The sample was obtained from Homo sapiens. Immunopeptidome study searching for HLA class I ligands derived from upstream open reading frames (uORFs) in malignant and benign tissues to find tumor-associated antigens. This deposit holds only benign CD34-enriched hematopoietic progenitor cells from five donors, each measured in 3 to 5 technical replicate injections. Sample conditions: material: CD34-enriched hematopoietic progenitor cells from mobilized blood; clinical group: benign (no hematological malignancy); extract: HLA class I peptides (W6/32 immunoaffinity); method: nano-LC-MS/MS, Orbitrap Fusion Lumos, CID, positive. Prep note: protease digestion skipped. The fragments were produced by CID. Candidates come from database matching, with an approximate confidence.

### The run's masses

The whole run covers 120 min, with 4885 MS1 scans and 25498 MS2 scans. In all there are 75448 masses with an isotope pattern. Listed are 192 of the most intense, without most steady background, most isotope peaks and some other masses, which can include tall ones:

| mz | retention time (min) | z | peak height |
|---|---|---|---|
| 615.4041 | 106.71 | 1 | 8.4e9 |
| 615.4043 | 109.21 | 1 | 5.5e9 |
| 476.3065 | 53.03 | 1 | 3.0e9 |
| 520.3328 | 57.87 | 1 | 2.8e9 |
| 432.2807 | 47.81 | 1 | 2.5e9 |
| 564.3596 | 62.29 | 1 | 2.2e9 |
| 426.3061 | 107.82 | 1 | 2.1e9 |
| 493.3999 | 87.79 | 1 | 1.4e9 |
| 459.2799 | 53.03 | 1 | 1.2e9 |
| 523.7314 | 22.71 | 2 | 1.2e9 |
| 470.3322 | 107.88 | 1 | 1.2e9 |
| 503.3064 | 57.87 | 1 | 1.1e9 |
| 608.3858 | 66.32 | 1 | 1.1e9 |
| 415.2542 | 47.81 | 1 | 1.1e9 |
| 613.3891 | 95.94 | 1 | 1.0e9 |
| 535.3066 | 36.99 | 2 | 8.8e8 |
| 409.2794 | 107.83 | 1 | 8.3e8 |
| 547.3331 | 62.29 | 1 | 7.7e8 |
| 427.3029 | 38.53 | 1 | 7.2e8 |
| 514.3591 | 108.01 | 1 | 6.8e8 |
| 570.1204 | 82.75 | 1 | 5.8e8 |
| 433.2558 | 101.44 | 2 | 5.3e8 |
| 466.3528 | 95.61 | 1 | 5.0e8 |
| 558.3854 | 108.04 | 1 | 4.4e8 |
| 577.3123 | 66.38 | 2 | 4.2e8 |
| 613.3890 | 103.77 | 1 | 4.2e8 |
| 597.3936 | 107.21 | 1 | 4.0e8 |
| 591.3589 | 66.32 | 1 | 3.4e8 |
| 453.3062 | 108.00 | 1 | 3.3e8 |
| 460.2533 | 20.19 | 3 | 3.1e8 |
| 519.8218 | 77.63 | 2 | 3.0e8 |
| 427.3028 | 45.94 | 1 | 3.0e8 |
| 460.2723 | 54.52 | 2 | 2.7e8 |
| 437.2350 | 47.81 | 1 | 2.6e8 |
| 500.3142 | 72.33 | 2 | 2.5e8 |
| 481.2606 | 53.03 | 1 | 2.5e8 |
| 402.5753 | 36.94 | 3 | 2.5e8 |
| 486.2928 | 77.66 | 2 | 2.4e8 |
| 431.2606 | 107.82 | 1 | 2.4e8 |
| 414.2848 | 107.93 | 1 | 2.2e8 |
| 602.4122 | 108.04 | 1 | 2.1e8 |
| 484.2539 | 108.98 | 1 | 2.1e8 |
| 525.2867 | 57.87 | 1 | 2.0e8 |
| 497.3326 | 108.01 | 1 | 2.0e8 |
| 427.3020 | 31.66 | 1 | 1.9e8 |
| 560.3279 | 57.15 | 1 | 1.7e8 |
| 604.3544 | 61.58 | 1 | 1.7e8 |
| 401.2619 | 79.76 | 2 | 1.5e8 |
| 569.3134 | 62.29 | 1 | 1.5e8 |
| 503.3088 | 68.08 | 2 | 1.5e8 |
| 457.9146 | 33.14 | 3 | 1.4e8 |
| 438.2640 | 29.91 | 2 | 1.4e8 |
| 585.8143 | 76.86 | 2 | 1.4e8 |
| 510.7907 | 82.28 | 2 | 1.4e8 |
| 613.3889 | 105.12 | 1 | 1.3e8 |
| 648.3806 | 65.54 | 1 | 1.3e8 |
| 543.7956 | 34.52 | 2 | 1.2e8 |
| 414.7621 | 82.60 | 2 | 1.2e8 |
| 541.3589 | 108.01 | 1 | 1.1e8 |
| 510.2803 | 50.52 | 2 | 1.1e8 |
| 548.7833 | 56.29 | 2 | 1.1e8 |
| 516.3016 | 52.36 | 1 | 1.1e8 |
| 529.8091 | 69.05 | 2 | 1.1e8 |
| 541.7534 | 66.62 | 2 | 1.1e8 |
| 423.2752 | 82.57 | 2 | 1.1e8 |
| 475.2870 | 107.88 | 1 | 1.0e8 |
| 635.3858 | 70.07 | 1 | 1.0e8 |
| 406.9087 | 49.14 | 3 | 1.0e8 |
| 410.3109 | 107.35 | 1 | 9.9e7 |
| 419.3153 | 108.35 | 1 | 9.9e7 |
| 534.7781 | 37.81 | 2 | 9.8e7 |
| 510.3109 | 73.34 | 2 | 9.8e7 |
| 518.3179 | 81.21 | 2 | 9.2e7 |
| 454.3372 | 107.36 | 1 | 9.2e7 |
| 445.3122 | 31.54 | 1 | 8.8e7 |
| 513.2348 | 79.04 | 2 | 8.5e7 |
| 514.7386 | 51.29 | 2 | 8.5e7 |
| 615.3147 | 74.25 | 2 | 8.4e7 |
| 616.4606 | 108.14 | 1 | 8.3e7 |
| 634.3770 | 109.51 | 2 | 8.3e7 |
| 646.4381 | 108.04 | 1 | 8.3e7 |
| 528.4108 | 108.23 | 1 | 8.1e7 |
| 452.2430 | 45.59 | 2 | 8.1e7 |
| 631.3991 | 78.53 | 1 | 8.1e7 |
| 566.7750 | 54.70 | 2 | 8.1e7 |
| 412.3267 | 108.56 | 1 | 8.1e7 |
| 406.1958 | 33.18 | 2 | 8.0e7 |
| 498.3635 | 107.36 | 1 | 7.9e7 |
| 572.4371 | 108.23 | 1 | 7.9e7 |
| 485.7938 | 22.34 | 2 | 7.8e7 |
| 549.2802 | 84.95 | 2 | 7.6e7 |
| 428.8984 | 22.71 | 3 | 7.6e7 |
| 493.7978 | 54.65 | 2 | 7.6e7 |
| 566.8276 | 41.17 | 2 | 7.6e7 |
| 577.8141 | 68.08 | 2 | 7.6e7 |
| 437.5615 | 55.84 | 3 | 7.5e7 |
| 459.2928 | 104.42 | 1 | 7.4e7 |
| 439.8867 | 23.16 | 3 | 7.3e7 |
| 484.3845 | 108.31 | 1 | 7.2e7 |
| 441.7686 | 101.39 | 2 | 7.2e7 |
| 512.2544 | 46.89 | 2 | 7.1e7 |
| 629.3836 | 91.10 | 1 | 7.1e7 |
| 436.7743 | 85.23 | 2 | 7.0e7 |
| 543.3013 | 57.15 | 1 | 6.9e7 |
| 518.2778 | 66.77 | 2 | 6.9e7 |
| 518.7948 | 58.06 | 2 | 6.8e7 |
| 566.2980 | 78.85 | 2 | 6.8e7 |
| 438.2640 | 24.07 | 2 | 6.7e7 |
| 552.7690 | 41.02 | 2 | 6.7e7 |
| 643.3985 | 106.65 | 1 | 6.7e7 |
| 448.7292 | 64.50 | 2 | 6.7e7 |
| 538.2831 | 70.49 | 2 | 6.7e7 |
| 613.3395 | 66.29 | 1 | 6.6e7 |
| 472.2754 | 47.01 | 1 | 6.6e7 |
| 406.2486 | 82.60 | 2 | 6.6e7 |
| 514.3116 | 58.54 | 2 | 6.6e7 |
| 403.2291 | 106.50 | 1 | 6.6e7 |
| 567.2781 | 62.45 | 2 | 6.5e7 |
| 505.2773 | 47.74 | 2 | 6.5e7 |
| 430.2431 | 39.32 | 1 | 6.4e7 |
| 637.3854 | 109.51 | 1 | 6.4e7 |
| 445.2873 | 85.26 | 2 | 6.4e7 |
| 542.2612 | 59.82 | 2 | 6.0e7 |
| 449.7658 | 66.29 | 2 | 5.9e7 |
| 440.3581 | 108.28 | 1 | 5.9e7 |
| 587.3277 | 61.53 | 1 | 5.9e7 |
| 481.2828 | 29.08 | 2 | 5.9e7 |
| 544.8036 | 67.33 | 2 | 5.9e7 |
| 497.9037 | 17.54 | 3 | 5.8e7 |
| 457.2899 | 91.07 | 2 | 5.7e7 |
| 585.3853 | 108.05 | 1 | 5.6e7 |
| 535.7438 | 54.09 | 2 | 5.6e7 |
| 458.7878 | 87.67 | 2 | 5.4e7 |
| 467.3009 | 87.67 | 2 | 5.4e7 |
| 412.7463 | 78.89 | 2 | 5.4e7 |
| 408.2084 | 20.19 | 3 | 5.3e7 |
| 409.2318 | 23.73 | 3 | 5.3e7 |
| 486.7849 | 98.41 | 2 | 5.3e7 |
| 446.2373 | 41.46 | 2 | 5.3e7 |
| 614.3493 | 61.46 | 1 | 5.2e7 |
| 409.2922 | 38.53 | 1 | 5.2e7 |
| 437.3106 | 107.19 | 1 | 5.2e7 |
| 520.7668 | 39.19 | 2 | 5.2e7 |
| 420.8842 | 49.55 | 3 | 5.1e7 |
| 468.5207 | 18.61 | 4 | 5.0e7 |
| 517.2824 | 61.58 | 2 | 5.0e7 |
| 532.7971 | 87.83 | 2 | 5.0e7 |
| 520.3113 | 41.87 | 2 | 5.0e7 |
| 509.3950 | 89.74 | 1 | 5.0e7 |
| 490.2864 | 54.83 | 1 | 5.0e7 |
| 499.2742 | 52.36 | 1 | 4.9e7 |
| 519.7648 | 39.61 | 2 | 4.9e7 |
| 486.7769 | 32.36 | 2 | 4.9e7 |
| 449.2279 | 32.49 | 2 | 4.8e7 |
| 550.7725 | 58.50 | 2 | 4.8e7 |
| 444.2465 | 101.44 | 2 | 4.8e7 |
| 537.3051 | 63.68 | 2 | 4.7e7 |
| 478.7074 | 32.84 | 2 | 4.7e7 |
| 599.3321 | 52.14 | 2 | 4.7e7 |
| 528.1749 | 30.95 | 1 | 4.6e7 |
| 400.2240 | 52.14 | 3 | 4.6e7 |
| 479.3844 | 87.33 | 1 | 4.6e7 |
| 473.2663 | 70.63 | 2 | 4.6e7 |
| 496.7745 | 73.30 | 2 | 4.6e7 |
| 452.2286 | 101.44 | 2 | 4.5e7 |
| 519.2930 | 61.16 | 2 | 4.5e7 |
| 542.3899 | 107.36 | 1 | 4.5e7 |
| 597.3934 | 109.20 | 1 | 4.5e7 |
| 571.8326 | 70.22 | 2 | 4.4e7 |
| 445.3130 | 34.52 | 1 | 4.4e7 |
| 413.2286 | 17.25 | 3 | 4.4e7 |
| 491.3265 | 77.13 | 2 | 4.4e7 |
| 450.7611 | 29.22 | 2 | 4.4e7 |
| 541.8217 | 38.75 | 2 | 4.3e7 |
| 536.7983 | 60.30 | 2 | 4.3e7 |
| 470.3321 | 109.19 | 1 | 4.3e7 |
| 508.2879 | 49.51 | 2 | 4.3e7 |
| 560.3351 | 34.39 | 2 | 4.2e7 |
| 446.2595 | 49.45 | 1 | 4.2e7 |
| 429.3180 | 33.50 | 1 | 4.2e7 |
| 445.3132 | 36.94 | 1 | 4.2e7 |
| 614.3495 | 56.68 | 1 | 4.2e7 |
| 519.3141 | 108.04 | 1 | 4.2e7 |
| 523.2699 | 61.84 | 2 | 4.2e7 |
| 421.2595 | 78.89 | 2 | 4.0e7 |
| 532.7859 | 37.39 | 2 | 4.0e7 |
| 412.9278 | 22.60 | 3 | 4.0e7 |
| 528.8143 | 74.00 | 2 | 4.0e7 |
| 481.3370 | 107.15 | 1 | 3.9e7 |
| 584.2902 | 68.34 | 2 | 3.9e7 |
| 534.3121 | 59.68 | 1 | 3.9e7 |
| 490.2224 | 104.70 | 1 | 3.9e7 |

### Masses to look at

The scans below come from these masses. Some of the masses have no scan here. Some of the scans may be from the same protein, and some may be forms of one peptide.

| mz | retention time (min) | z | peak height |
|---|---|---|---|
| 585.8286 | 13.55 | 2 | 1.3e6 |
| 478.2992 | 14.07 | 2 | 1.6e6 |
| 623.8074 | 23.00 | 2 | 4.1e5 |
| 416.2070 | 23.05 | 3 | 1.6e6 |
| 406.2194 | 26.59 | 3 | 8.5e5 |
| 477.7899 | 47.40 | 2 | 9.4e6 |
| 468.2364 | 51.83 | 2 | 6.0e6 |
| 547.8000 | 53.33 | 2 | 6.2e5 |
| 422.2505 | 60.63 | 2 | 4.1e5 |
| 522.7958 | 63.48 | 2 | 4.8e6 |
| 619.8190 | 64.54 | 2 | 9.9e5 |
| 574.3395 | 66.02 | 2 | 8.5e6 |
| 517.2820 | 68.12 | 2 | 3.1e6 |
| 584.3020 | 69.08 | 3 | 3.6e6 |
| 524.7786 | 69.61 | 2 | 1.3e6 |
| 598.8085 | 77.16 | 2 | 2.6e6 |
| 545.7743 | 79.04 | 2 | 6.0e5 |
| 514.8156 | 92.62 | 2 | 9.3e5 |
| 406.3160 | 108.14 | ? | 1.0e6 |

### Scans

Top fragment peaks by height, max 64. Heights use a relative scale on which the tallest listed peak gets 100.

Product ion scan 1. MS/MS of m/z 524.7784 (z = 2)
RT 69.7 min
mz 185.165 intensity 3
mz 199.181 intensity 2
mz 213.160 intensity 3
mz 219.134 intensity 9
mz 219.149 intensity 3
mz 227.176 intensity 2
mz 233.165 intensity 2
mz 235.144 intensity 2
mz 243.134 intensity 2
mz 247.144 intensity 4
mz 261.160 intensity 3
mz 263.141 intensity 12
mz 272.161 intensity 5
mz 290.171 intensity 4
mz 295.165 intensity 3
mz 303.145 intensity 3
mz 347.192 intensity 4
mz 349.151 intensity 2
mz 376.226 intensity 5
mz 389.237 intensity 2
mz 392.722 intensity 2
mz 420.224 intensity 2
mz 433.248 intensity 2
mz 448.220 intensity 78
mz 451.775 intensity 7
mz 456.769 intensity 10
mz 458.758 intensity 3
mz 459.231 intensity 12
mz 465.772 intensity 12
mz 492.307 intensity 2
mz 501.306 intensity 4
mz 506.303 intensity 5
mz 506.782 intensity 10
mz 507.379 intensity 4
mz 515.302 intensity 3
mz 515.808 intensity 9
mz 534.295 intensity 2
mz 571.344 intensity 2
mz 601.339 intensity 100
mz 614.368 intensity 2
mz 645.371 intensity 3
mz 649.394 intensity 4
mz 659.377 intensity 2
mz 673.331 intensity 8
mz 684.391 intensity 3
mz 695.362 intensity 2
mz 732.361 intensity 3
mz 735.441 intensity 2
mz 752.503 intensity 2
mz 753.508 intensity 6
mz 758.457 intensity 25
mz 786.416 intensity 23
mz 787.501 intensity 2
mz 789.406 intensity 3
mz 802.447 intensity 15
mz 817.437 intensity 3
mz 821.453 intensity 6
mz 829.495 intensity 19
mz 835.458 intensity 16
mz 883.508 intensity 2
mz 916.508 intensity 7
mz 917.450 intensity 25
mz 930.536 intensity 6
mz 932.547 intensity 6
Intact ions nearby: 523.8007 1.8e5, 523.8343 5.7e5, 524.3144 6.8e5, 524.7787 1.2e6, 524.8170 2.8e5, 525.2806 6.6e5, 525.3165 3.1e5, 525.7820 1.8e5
Best hit: VYGQPQLML
Reliability: 0.99
Alternatives: none in contention
Peaks accounted for:
a(2)	235.144
b(2)	263.141
int YGQ	349.151
y(3)	376.226
a(4)	420.224
b(4)	448.220
y(5)	601.339
b(6)	673.331
b(7)	786.416
b(8)	917.450
Another precursor seems to contribute: LLDRFLATV (2+, m/z 524.31): y(2) 219.134, b(2) 227.176, y(3) 290.171, b(5) 645.371, b(6) 758.457, y(7) 821.453, b(7) 829.495, b(8) 930.536

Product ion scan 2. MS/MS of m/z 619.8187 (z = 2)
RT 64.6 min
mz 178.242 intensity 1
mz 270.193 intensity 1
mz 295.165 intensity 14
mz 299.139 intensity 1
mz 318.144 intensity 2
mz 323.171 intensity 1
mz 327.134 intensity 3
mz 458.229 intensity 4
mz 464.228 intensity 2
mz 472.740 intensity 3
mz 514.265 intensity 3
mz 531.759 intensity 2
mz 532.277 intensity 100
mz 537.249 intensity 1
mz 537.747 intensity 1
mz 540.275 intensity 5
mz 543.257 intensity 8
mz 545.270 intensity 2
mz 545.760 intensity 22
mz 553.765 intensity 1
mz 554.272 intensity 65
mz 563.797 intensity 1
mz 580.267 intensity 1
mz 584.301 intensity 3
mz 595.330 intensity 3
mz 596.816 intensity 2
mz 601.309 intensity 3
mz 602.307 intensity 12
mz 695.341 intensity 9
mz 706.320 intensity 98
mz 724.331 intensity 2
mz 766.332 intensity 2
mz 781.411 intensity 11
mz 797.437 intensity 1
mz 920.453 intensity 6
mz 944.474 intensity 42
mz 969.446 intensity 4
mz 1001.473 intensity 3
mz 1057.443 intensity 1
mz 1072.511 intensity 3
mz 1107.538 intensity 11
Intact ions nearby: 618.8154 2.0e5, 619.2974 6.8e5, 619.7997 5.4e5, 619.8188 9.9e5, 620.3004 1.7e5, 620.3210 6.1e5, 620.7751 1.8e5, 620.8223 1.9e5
Best hit: RLPNNWYYI
Reliability: 0.99
Alternatives: none in contention
Peaks accounted for:
b(2)	270.193
y(2)	295.165
y(3)	458.229
b(7)-17^2+	464.228
b(7)^2+	472.740
b(8)-18^2+	545.270
b(8)-17^2+	545.760
b(8)^2+	554.272
b(5)	595.330
b(6)	781.411
b(7)	944.474
y(7)	969.446
b(8)	1107.538
Another precursor seems to contribute: GYPPQYPPTAF (2+, m/z 619.30): b(3) 318.144, y(5) 532.277, b(5) 543.257, y(6) 695.341, b(6) 706.320, y(8) 920.453, b(9) 1001.473, b(10) 1072.511

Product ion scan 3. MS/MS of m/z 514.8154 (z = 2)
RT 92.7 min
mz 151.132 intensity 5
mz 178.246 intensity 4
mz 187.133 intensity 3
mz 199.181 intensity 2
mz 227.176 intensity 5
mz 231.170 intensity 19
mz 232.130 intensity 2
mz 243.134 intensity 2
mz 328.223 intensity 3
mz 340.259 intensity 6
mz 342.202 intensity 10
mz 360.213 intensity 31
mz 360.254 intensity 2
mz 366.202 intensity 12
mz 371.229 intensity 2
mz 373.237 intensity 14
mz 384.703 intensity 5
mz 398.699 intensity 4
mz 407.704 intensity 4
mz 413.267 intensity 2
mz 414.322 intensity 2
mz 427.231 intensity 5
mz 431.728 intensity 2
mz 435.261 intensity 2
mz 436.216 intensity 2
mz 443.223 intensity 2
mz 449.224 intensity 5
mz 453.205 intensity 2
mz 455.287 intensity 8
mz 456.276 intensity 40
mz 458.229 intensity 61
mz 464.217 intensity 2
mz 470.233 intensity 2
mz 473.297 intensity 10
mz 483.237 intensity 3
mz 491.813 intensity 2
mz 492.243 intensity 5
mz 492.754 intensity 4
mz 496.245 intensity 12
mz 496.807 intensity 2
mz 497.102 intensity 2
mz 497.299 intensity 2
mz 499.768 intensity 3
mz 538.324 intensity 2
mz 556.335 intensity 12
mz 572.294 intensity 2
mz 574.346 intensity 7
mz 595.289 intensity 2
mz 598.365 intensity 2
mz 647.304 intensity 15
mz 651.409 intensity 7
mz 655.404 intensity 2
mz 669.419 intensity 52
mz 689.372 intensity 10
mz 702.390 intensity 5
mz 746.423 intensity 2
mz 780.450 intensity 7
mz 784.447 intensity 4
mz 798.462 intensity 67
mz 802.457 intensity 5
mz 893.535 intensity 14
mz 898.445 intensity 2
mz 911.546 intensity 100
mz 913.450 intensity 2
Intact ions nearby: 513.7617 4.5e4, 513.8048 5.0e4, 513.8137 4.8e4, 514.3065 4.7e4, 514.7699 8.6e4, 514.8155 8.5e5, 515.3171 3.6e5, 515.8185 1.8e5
Best hit: ILLDTIELV
Reliability: 0.75
Alternatives: IILDTLEIV (0.25)
Peaks accounted for under the best match:
a(2)	199.181
b(2)	227.176
y(2)	231.170
int IE	243.134
b(3)	340.259
y(3)-18	342.202
y(3)	360.213
b(4)	455.287
y(4)	473.297
b(5)-18	538.324
b(5)	556.335
y(5)	574.346
b(6)-18	651.409
b(6)	669.419
y(6)	689.372
b(7)-18	780.450
y(7)-18	784.447
b(7)	798.462
y(7)	802.457
b(8)-18	893.535
b(8)	911.546

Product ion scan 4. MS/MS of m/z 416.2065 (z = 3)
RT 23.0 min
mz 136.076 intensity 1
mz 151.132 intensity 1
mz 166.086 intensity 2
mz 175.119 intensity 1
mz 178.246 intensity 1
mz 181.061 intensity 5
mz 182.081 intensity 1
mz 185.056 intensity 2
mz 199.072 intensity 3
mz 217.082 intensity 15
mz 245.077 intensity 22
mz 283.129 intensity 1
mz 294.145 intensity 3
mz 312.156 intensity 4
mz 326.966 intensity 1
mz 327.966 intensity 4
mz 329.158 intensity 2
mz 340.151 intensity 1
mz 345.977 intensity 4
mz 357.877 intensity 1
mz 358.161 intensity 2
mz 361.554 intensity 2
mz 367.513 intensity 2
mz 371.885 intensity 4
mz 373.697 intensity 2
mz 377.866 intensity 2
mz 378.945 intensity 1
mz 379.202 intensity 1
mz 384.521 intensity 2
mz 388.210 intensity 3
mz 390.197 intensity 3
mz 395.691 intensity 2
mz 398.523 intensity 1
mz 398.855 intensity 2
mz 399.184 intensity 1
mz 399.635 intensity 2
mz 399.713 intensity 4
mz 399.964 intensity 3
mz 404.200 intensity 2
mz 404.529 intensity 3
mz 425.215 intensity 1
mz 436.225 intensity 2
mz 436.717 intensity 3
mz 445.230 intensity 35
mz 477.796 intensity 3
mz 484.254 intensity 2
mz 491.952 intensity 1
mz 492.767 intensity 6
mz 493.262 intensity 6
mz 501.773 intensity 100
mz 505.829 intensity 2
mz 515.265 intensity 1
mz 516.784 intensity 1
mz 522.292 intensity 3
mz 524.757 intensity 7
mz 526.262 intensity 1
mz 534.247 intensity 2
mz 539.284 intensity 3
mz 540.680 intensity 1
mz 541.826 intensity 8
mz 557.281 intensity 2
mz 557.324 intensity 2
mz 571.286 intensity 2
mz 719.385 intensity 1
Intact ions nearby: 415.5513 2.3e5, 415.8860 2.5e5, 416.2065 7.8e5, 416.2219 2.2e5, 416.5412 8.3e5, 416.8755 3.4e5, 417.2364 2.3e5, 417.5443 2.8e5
Best hit: DEINHVQKTY
Reliability: 0.95
Alternatives: none in contention
Peaks accounted for:
imm Y	136.076
y(1)	182.081
a(2)	217.082
b(2)	245.077
y(2)	283.129
b(3)-18	340.151
b(3)	358.161
y(9)^3+	377.866
y(6)-18^2+	379.202
y(6)^2+	388.210
y(7)-18^2+	436.225
y(7)-17^2+	436.717
y(7)^2+	445.230
y(8)-18^2+	492.767
y(8)-17^2+	493.262
y(8)^2+	501.773
b(9)-17^2+	524.757
y(4)	539.284

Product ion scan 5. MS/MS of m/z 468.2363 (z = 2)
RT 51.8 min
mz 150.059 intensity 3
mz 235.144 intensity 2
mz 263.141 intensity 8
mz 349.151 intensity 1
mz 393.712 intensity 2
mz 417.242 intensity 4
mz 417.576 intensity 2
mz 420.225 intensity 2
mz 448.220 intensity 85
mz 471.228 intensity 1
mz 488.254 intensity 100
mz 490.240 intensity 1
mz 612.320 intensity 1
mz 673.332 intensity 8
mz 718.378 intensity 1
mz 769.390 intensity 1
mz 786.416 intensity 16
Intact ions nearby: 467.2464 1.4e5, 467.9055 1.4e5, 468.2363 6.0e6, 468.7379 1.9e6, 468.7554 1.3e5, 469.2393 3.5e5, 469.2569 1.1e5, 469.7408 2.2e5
Against scan 1, this peptide measures about 113.08 Da lighter. Shared peaks include scan 1's b(2), b(4), b(6) and b(7). Moved by the same mass: that scan's y(5) to 488.254 (y(4) here).
Best hit: VYGQPQLM
Reliability: 0.99
Alternatives: none in contention
Peaks accounted for:
y(1)	150.059
a(2)	235.144
b(2)	263.141
int YGQ	349.151
a(4)	420.225
b(4)	448.220
y(4)-17	471.228
y(4)	488.254
b(6)	673.332
b(7)-17	769.390
b(7)	786.416

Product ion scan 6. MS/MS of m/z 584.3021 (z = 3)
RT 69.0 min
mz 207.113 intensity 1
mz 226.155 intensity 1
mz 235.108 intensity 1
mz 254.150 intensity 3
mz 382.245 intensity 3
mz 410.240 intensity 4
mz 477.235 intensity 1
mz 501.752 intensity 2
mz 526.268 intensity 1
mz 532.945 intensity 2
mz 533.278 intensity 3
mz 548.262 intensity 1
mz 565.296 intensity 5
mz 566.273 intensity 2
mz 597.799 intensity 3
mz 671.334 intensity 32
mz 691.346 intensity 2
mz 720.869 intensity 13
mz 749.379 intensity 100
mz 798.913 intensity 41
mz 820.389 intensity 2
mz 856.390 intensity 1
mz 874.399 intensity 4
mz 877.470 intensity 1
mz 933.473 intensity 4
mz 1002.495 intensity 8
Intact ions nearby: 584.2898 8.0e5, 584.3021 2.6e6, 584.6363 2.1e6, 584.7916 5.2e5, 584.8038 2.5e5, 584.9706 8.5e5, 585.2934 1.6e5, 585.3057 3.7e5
Best hit: GPVGVFEWEAFARGTK
Reliability: 0.90
Alternatives: none in contention
Peaks accounted for:
a(3)	226.155
b(3)	254.150
a(5)	382.245
b(5)	410.240
y(14)^3+	532.945
y(9)^2+	533.278
y(15)^3+	565.296
y(10)^2+	597.799
y(11)^2+	671.334
y(12)^2+	720.869
y(13)^2+	749.379
y(14)^2+	798.913
Another precursor seems to contribute: AYLESFYKF (2+, m/z 584.29): b(2) 235.108, b(4) 477.235, y(5) 691.346, y(6) 820.389, b(7) 874.399, y(7) 933.473, b(8) 1002.495

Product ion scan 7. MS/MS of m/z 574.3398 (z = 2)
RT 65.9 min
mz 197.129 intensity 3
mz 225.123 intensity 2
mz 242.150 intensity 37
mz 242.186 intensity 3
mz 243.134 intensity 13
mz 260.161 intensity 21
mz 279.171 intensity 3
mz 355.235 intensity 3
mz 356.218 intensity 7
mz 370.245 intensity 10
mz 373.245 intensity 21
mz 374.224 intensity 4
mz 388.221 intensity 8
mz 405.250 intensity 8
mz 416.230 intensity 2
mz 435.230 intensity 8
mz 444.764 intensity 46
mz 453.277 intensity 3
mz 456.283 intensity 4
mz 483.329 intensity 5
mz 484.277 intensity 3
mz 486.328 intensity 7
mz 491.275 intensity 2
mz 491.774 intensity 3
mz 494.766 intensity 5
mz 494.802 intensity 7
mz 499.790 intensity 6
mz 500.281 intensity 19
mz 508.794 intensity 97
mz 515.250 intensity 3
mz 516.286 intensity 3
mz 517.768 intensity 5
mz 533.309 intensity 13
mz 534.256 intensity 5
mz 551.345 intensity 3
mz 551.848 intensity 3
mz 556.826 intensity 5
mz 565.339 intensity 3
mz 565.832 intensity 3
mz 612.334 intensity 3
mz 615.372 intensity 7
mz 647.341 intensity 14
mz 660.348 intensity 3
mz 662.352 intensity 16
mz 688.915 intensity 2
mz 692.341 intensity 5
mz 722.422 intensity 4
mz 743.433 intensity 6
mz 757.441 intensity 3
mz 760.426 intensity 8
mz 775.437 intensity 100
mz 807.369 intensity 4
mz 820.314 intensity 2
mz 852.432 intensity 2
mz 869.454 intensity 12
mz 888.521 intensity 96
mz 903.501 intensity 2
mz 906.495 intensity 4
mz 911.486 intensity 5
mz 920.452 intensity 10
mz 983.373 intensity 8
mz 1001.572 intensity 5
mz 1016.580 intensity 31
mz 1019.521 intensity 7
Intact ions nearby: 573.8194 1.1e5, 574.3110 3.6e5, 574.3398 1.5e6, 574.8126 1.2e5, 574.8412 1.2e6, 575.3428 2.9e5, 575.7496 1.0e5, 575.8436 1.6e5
Best hit: KLYQEILQL
Reliability: 0.99
Alternatives: none in contention
Peaks accounted for:
y(2)-18	242.150
b(2)	242.186
y(2)-17	243.134
y(2)	260.161
y(3)-18	355.235
y(3)-17	356.218
y(3)	373.245
b(6)^2+	388.221
b(3)	405.250
b(7)^2+	444.764
int QEIL	484.277
y(4)	486.328
b(8)-18^2+	499.790
b(8)-17^2+	500.281
b(8)^2+	508.794
b(4)-17	516.286
b(4)	533.309
int LYQE	534.256
parent-18^2+	565.339
parent-17^2+	565.832
y(5)	615.372
b(5)	662.352
y(6)	743.433
b(6)	775.437
b(7)	888.521
y(7)	906.495
y(8)-18	1001.572
b(8)	1016.580

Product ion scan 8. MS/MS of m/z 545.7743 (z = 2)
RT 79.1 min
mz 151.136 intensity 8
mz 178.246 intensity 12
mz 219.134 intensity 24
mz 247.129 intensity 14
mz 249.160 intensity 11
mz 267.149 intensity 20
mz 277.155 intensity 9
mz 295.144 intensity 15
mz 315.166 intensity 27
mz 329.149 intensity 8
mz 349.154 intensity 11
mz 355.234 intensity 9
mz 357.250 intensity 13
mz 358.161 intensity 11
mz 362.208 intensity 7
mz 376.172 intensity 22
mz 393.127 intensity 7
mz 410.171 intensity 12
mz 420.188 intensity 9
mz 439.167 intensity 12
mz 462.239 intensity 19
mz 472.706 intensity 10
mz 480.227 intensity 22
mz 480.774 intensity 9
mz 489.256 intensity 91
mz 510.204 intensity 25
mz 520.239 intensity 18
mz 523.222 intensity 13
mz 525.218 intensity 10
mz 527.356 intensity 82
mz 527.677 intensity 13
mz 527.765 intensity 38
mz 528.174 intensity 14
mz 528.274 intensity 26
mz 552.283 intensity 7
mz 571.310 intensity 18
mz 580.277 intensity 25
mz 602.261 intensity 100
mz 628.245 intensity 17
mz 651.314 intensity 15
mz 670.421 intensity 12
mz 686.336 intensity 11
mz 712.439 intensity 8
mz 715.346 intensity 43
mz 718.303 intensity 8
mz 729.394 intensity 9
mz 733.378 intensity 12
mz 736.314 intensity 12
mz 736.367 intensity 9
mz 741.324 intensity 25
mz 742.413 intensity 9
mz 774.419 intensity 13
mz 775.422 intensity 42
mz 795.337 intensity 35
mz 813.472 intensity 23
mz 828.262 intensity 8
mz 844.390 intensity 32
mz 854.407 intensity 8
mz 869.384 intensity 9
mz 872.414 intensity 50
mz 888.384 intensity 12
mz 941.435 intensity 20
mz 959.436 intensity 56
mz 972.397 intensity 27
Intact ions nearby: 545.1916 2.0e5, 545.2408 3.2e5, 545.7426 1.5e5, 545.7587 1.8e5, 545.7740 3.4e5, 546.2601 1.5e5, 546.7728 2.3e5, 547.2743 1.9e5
Best hit: QLISEDWSL
Reliability: 0.99
Alternatives: none in contention
Peaks accounted for:
y(2)	219.134
b(3)	355.234
y(4)	520.239
b(5)	571.310
b(6)	686.336
y(6)-18	718.303
y(6)	736.314
b(7)-18	854.407
b(7)	872.414
b(8)-18	941.435

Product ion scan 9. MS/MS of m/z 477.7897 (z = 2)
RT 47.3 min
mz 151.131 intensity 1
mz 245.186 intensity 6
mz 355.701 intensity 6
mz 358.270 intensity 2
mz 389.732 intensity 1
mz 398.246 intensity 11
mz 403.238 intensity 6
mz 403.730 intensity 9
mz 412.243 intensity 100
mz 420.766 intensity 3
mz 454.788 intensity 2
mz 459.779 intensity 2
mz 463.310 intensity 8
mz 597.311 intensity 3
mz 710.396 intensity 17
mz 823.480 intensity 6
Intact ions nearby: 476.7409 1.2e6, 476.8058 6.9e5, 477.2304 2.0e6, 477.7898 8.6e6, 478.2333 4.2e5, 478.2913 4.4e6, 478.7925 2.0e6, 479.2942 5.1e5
Best hit: RGAPQSLLL
Reliability: 0.40
Alternatives: GRSPAQILL (0.40)
Peaks accounted for under the best match:
y(2)	245.186
b(7)^2+	355.701
y(3)	358.270
b(8)-18^2+	403.238
b(8)-17^2+	403.730
b(8)^2+	412.243
b(6)	597.311
b(7)	710.396
b(8)	823.480

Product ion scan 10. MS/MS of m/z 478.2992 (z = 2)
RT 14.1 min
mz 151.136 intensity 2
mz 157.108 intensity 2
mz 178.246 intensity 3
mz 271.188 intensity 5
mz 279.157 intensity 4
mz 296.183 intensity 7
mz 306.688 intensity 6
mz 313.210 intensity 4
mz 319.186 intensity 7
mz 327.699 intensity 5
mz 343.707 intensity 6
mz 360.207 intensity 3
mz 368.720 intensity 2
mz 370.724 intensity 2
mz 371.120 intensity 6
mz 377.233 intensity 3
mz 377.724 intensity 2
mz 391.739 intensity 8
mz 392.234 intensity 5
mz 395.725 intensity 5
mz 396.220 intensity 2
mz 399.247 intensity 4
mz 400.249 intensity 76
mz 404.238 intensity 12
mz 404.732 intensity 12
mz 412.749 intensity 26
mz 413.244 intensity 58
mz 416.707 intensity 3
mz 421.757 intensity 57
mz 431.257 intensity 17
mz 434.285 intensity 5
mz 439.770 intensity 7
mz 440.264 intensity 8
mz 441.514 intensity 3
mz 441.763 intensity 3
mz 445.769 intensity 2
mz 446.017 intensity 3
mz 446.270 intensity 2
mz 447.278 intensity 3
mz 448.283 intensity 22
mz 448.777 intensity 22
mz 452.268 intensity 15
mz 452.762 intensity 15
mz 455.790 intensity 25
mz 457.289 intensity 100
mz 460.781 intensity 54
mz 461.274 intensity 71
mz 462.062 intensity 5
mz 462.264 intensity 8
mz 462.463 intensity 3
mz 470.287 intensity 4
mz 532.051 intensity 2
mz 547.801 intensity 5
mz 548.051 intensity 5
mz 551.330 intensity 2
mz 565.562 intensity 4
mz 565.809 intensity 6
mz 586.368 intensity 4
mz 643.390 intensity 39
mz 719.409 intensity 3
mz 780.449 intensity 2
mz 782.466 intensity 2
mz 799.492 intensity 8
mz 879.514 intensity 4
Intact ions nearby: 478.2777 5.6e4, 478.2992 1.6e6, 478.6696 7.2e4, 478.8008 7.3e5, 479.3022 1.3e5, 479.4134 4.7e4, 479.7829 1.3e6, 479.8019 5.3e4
Best hit: RRGGARVAL
Reliability: 0.98
Alternatives: none in contention
Peaks accounted for:
b(2)-17	296.183
b(2)	313.210
b(6)-17^2+	319.186
b(6)^2+	327.699
b(7)-17^2+	368.720
b(7)^2+	377.233
y(8)-17^2+	391.739
y(8)^2+	400.249
b(8)-17^2+	404.238
b(8)^2+	412.749
y(6)	586.368
y(7)	643.390
y(8)-17	782.466
y(8)	799.492

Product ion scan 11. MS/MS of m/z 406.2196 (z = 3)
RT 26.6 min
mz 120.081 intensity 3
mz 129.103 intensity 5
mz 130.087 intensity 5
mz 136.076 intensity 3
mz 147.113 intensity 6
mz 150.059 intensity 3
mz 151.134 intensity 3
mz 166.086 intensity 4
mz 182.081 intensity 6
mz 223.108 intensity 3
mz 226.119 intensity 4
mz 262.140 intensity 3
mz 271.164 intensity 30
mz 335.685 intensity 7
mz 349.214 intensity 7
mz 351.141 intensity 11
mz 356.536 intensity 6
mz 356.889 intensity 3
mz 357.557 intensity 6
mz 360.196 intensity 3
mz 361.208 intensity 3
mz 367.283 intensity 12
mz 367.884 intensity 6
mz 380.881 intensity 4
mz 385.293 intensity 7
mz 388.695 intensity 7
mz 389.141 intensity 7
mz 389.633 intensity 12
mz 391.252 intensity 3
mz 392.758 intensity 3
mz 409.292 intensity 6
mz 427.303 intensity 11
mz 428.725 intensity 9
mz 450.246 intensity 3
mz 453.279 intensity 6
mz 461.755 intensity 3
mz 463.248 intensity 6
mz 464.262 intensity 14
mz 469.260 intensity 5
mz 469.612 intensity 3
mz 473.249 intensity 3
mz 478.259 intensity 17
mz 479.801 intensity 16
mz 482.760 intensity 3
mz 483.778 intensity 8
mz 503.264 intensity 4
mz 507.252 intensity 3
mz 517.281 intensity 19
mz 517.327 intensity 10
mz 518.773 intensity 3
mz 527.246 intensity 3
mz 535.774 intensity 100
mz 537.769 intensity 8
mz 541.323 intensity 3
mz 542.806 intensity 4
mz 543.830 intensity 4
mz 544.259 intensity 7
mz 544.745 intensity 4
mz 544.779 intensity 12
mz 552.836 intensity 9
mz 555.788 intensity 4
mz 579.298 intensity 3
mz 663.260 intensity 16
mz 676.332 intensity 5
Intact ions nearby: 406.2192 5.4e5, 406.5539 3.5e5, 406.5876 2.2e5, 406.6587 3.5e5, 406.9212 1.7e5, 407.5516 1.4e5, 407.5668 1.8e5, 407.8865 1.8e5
Best hit: RRLDEWVDK
Reliability: 0.99
Alternatives: none in contention
Peaks accounted for:
y(1)-18	129.103
y(1)-17	130.087
y(1)	147.113
y(2)	262.140
b(4)^2+	271.164
b(5)^2+	335.685
y(3)	361.208
b(6)^2+	428.725
b(7)^2+	478.259
b(8)^2+	535.774
b(4)	541.323
y(5)	676.332

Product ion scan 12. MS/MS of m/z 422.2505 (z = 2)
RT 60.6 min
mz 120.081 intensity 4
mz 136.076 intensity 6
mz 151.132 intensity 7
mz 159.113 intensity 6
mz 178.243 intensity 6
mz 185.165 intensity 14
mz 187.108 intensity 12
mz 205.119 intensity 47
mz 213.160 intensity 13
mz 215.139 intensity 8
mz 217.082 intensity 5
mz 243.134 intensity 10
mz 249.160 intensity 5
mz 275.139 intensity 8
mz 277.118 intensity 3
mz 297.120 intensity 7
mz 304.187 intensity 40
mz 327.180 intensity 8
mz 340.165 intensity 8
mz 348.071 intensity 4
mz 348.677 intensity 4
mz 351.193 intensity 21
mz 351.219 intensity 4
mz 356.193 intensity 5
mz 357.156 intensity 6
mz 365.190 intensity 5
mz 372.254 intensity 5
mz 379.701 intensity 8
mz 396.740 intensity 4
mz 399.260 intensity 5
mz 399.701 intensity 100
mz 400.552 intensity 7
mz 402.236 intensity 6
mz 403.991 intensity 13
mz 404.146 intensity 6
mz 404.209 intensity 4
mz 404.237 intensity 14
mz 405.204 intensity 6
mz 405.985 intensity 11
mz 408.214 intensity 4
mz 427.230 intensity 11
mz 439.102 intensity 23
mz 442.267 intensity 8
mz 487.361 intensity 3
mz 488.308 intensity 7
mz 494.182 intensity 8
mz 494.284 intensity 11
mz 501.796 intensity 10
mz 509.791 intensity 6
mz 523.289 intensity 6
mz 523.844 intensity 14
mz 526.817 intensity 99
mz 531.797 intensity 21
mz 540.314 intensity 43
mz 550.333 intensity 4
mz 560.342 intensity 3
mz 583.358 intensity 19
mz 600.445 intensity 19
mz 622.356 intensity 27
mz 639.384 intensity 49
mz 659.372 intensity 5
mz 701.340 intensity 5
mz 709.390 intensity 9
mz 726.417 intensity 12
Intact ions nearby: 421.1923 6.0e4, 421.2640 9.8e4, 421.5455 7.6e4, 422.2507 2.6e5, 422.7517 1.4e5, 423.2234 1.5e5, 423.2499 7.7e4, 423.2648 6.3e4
Best hit: ALGNALVSV
Reliability: 0.99
Alternatives: none in contention
Peaks accounted for:
y(2)-18	187.108
y(2)	205.119
y(3)	304.187
b(4)	356.193
y(4)-18	399.260
b(5)	427.230
y(5)	488.308
b(6)-17	523.289
b(6)	540.314
b(7)-17	622.356
b(7)	639.384
y(7)	659.372
b(8)-17	709.390
b(8)	726.417

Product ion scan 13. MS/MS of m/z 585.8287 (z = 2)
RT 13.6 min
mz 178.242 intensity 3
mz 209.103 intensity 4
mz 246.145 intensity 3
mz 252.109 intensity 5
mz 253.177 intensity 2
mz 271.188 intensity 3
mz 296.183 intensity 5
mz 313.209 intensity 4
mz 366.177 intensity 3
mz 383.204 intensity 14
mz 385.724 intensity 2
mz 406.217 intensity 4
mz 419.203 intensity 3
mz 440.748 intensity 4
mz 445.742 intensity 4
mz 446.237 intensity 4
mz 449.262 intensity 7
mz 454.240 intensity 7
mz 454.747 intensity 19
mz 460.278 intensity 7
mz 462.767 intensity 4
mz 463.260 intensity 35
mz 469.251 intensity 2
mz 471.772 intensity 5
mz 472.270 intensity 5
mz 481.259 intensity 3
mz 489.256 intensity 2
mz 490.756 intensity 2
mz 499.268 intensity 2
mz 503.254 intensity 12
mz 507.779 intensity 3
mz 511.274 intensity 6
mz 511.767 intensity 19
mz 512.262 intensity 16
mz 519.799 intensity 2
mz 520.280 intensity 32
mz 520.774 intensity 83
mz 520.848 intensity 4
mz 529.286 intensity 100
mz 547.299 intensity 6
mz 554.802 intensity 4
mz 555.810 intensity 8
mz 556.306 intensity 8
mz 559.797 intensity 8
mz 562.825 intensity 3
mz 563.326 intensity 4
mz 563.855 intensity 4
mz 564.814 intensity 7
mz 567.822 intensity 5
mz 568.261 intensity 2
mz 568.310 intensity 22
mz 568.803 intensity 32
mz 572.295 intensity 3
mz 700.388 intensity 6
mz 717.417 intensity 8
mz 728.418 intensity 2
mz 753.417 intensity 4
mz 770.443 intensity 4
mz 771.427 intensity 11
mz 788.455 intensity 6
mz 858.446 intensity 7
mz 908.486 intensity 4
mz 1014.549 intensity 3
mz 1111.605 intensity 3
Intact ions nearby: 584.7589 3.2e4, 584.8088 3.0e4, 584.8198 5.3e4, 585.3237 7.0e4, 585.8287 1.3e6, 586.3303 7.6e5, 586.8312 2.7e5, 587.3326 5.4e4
Best hit: RRFEKAHNL
Reliability: 0.99
Alternatives: none in contention
Peaks accounted for:
y(2)	246.145
b(2)-17	296.183
b(2)	313.209
y(3)-17	366.177
y(3)	383.204
b(6)-18^2+	385.724
y(4)	454.240
b(7)-17^2+	454.747
b(3)	460.278
b(7)^2+	463.260
y(8)-17^2+	499.268
y(8)^2+	507.779
b(8)-18^2+	511.274
b(8)-17^2+	511.767
b(8)^2+	520.280
b(4)-17	572.295
b(5)-17	700.388
b(5)	717.417
b(6)-18	770.443
b(6)-17	771.427
b(6)	788.455
y(7)	858.446
b(7)-17	908.486
y(8)	1014.549

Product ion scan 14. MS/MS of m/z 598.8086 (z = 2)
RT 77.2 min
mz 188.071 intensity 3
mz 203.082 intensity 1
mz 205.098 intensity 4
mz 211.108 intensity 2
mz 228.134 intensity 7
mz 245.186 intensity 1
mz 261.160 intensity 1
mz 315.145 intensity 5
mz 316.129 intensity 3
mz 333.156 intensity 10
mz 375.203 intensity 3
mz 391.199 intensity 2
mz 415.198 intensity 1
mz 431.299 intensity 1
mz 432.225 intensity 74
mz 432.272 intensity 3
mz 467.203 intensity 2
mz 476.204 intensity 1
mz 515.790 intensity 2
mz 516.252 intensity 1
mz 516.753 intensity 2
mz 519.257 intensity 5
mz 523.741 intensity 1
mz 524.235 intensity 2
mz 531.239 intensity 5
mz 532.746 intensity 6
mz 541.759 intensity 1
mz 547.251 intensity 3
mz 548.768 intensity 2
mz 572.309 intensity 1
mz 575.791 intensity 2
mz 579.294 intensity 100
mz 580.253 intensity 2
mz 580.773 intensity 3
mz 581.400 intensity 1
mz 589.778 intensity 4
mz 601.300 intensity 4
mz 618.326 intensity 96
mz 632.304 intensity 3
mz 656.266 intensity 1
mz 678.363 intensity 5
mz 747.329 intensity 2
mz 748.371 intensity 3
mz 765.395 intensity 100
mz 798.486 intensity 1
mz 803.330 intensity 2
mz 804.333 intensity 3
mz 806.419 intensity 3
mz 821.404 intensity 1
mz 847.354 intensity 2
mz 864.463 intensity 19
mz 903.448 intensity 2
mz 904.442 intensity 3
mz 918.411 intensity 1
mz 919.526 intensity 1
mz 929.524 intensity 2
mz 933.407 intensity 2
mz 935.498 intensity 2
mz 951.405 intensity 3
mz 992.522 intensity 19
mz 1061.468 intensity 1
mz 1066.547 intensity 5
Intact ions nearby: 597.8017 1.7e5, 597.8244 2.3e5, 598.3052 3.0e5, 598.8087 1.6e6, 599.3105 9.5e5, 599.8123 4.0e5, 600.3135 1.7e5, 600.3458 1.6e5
Best hit: VYQQVFVQW
Reliability: 0.98
Alternatives: none in contention
Peaks accounted for:
y(1)	205.098
int QV	228.134
y(2)-18	315.145
y(2)-17	316.129
y(2)	333.156
int QVF	375.203
b(3)	391.199
y(3)-17	415.198
y(3)	432.225
b(4)	519.257
y(4)	579.294
b(5)-17	601.300
b(5)	618.326
y(5)	678.363
b(6)-17	748.371
b(6)	765.395
y(6)	806.419
b(7)	864.463
b(8)	992.522

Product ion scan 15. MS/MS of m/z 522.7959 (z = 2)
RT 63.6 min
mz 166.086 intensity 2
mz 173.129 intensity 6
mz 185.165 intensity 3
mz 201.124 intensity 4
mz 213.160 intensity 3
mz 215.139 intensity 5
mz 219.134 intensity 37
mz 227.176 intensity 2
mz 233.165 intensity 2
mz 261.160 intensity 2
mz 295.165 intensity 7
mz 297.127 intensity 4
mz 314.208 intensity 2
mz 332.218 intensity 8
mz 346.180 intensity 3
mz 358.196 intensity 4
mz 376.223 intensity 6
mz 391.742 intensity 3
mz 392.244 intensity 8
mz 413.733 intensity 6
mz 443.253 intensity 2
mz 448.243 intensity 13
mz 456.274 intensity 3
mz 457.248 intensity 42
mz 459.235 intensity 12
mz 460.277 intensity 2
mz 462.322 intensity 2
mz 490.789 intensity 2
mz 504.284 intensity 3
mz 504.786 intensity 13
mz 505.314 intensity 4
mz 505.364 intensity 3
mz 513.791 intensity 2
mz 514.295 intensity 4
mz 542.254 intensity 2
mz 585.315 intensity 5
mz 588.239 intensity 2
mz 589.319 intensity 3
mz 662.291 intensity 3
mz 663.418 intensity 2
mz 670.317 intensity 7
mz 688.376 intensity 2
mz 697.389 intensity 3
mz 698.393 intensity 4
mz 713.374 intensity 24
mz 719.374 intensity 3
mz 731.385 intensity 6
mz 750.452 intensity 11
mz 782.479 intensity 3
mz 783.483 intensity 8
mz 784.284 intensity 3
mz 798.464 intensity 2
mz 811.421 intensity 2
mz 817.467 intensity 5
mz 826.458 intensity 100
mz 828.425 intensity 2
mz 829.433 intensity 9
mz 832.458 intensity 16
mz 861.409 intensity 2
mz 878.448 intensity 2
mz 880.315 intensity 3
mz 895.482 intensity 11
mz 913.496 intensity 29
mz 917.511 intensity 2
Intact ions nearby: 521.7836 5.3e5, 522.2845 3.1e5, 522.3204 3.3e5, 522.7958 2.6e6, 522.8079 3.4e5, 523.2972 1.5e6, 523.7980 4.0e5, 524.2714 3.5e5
Best hit: RLWEGAISI
Reliability: 0.99
Alternatives: none in contention
Peaks accounted for:
y(2)-18	201.124
y(2)	219.134
y(3)-18	314.208
y(3)	332.218
b(7)^2+	413.733
b(8)-18^2+	448.243
b(3)	456.274
b(8)^2+	457.248
y(5)	460.277
parent-18^2+	513.791
b(4)	585.315
y(6)	589.319
b(6)	713.374
a(7)	798.464
b(7)	826.458
b(8)-18	895.482
b(8)	913.496
Another precursor seems to contribute: VLLSHLSYL (2+, m/z 522.81): b(2) 213.160, y(2) 295.165, b(6) 663.418, y(6) 719.374, b(7) 750.452, y(7) 832.458

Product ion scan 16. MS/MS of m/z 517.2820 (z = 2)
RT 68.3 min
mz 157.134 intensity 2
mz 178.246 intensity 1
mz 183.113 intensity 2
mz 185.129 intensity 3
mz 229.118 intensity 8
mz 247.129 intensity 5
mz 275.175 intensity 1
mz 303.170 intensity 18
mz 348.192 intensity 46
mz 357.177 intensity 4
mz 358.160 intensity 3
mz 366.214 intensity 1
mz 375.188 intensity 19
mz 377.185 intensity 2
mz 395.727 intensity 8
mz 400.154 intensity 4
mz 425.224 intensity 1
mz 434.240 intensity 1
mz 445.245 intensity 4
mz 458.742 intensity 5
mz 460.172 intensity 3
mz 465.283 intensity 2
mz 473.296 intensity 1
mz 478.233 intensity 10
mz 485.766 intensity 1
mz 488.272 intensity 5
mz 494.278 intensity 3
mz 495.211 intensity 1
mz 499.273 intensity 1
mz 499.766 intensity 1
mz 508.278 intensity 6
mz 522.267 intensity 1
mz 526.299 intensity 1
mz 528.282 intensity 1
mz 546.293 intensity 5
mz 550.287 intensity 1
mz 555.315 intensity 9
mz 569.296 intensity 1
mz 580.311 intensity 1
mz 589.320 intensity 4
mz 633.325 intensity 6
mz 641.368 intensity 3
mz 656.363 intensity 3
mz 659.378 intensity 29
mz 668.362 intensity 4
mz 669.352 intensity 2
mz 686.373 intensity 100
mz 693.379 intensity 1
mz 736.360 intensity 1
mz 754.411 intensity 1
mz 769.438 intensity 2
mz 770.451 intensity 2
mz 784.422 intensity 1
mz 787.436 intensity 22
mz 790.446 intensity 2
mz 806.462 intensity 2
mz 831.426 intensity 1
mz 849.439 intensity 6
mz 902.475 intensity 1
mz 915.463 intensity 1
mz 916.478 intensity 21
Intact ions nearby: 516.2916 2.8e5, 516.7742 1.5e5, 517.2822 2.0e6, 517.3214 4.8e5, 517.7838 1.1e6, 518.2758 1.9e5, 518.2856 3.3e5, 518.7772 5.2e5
Best hit: ALYPTLQEV
Reliability: 0.99
Alternatives: none in contention
Peaks accounted for:
a(2)	157.134
b(2)	185.129
y(2)-18	229.118
y(2)	247.129
b(3)	348.192
y(3)-18	357.177
y(3)-17	358.160
y(3)	375.188
b(4)	445.245
y(4)	488.272
parent-18^2+	508.278
b(5)-18	528.282
b(5)	546.293
int PTLQE	569.296
y(5)	589.320
b(6)-18	641.368
b(6)	659.378
y(6)-18	668.362
y(6)-17	669.352
y(6)	686.373
b(7)	787.436
y(7)-18	831.426
y(7)	849.439
b(8)	916.478

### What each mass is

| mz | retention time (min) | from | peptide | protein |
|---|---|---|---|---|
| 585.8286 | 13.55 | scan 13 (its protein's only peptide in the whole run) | RRFEKAHNL | ZNF276 (rests on one peptide) |
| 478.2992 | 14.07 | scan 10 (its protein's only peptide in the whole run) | RRGGARVAL | CLK2 (rests on one peptide) |
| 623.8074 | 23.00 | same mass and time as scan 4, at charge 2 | DEINHVQKTY | KAT8 |
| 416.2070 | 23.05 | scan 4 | DEINHVQKTY | KAT8 |
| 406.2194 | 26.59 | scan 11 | RRLDEWVDK | KAT8 |
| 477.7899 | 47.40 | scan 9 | RGAPQSLLL (only a guess) | - |
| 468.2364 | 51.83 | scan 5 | VYGQPQLM | CLTC |
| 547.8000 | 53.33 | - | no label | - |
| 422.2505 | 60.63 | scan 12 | ALGNALVSV | ABCA13 |
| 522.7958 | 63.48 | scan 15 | RLWEGAISI | TRIM14 |
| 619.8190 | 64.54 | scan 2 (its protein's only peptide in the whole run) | RLPNNWYYI | SLA (rests on one peptide) |
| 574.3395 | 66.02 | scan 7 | KLYQEILQL | ABCA13 |
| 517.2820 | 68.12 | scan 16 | ALYPTLQEV | ABCA13 |
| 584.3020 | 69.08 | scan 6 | GPVGVFEWEAFARGTK | PGK1 |
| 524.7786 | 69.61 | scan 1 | VYGQPQLML | CLTC |
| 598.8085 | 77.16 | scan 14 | VYQQVFVQW | ABCA13 |
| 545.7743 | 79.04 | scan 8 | QLISEDWSL | ABCA13 |
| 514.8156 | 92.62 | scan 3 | ILLDTIELV (I or L uncertain) | ABCA13 (or a close relative) |
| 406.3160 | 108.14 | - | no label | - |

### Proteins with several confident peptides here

- Scans 1 and 5: 2 peptides of Clathrin heavy chain 1 (CLTC, Q00610). These scans cover residues 1633-1641 of its 1675 residues.
- Scans 3, 7, 8, 12, 14 and 16: 6 peptides of ATP-binding cassette sub-family A member 13 (ABCA13, Q86UQ4). These scans cover residues 351-359, 1237-1245, 1797-1805, 2007-2015, 2440-2448 and 3292-3300 of its 5058 residues. 1 of the peptides could also come from a close relative.
- Scans 4 and 11: 2 peptides of Histone acetyltransferase KAT8 (KAT8, Q9H7Z6). These scans cover residues 98-106 and 147-156 of its 458 residues.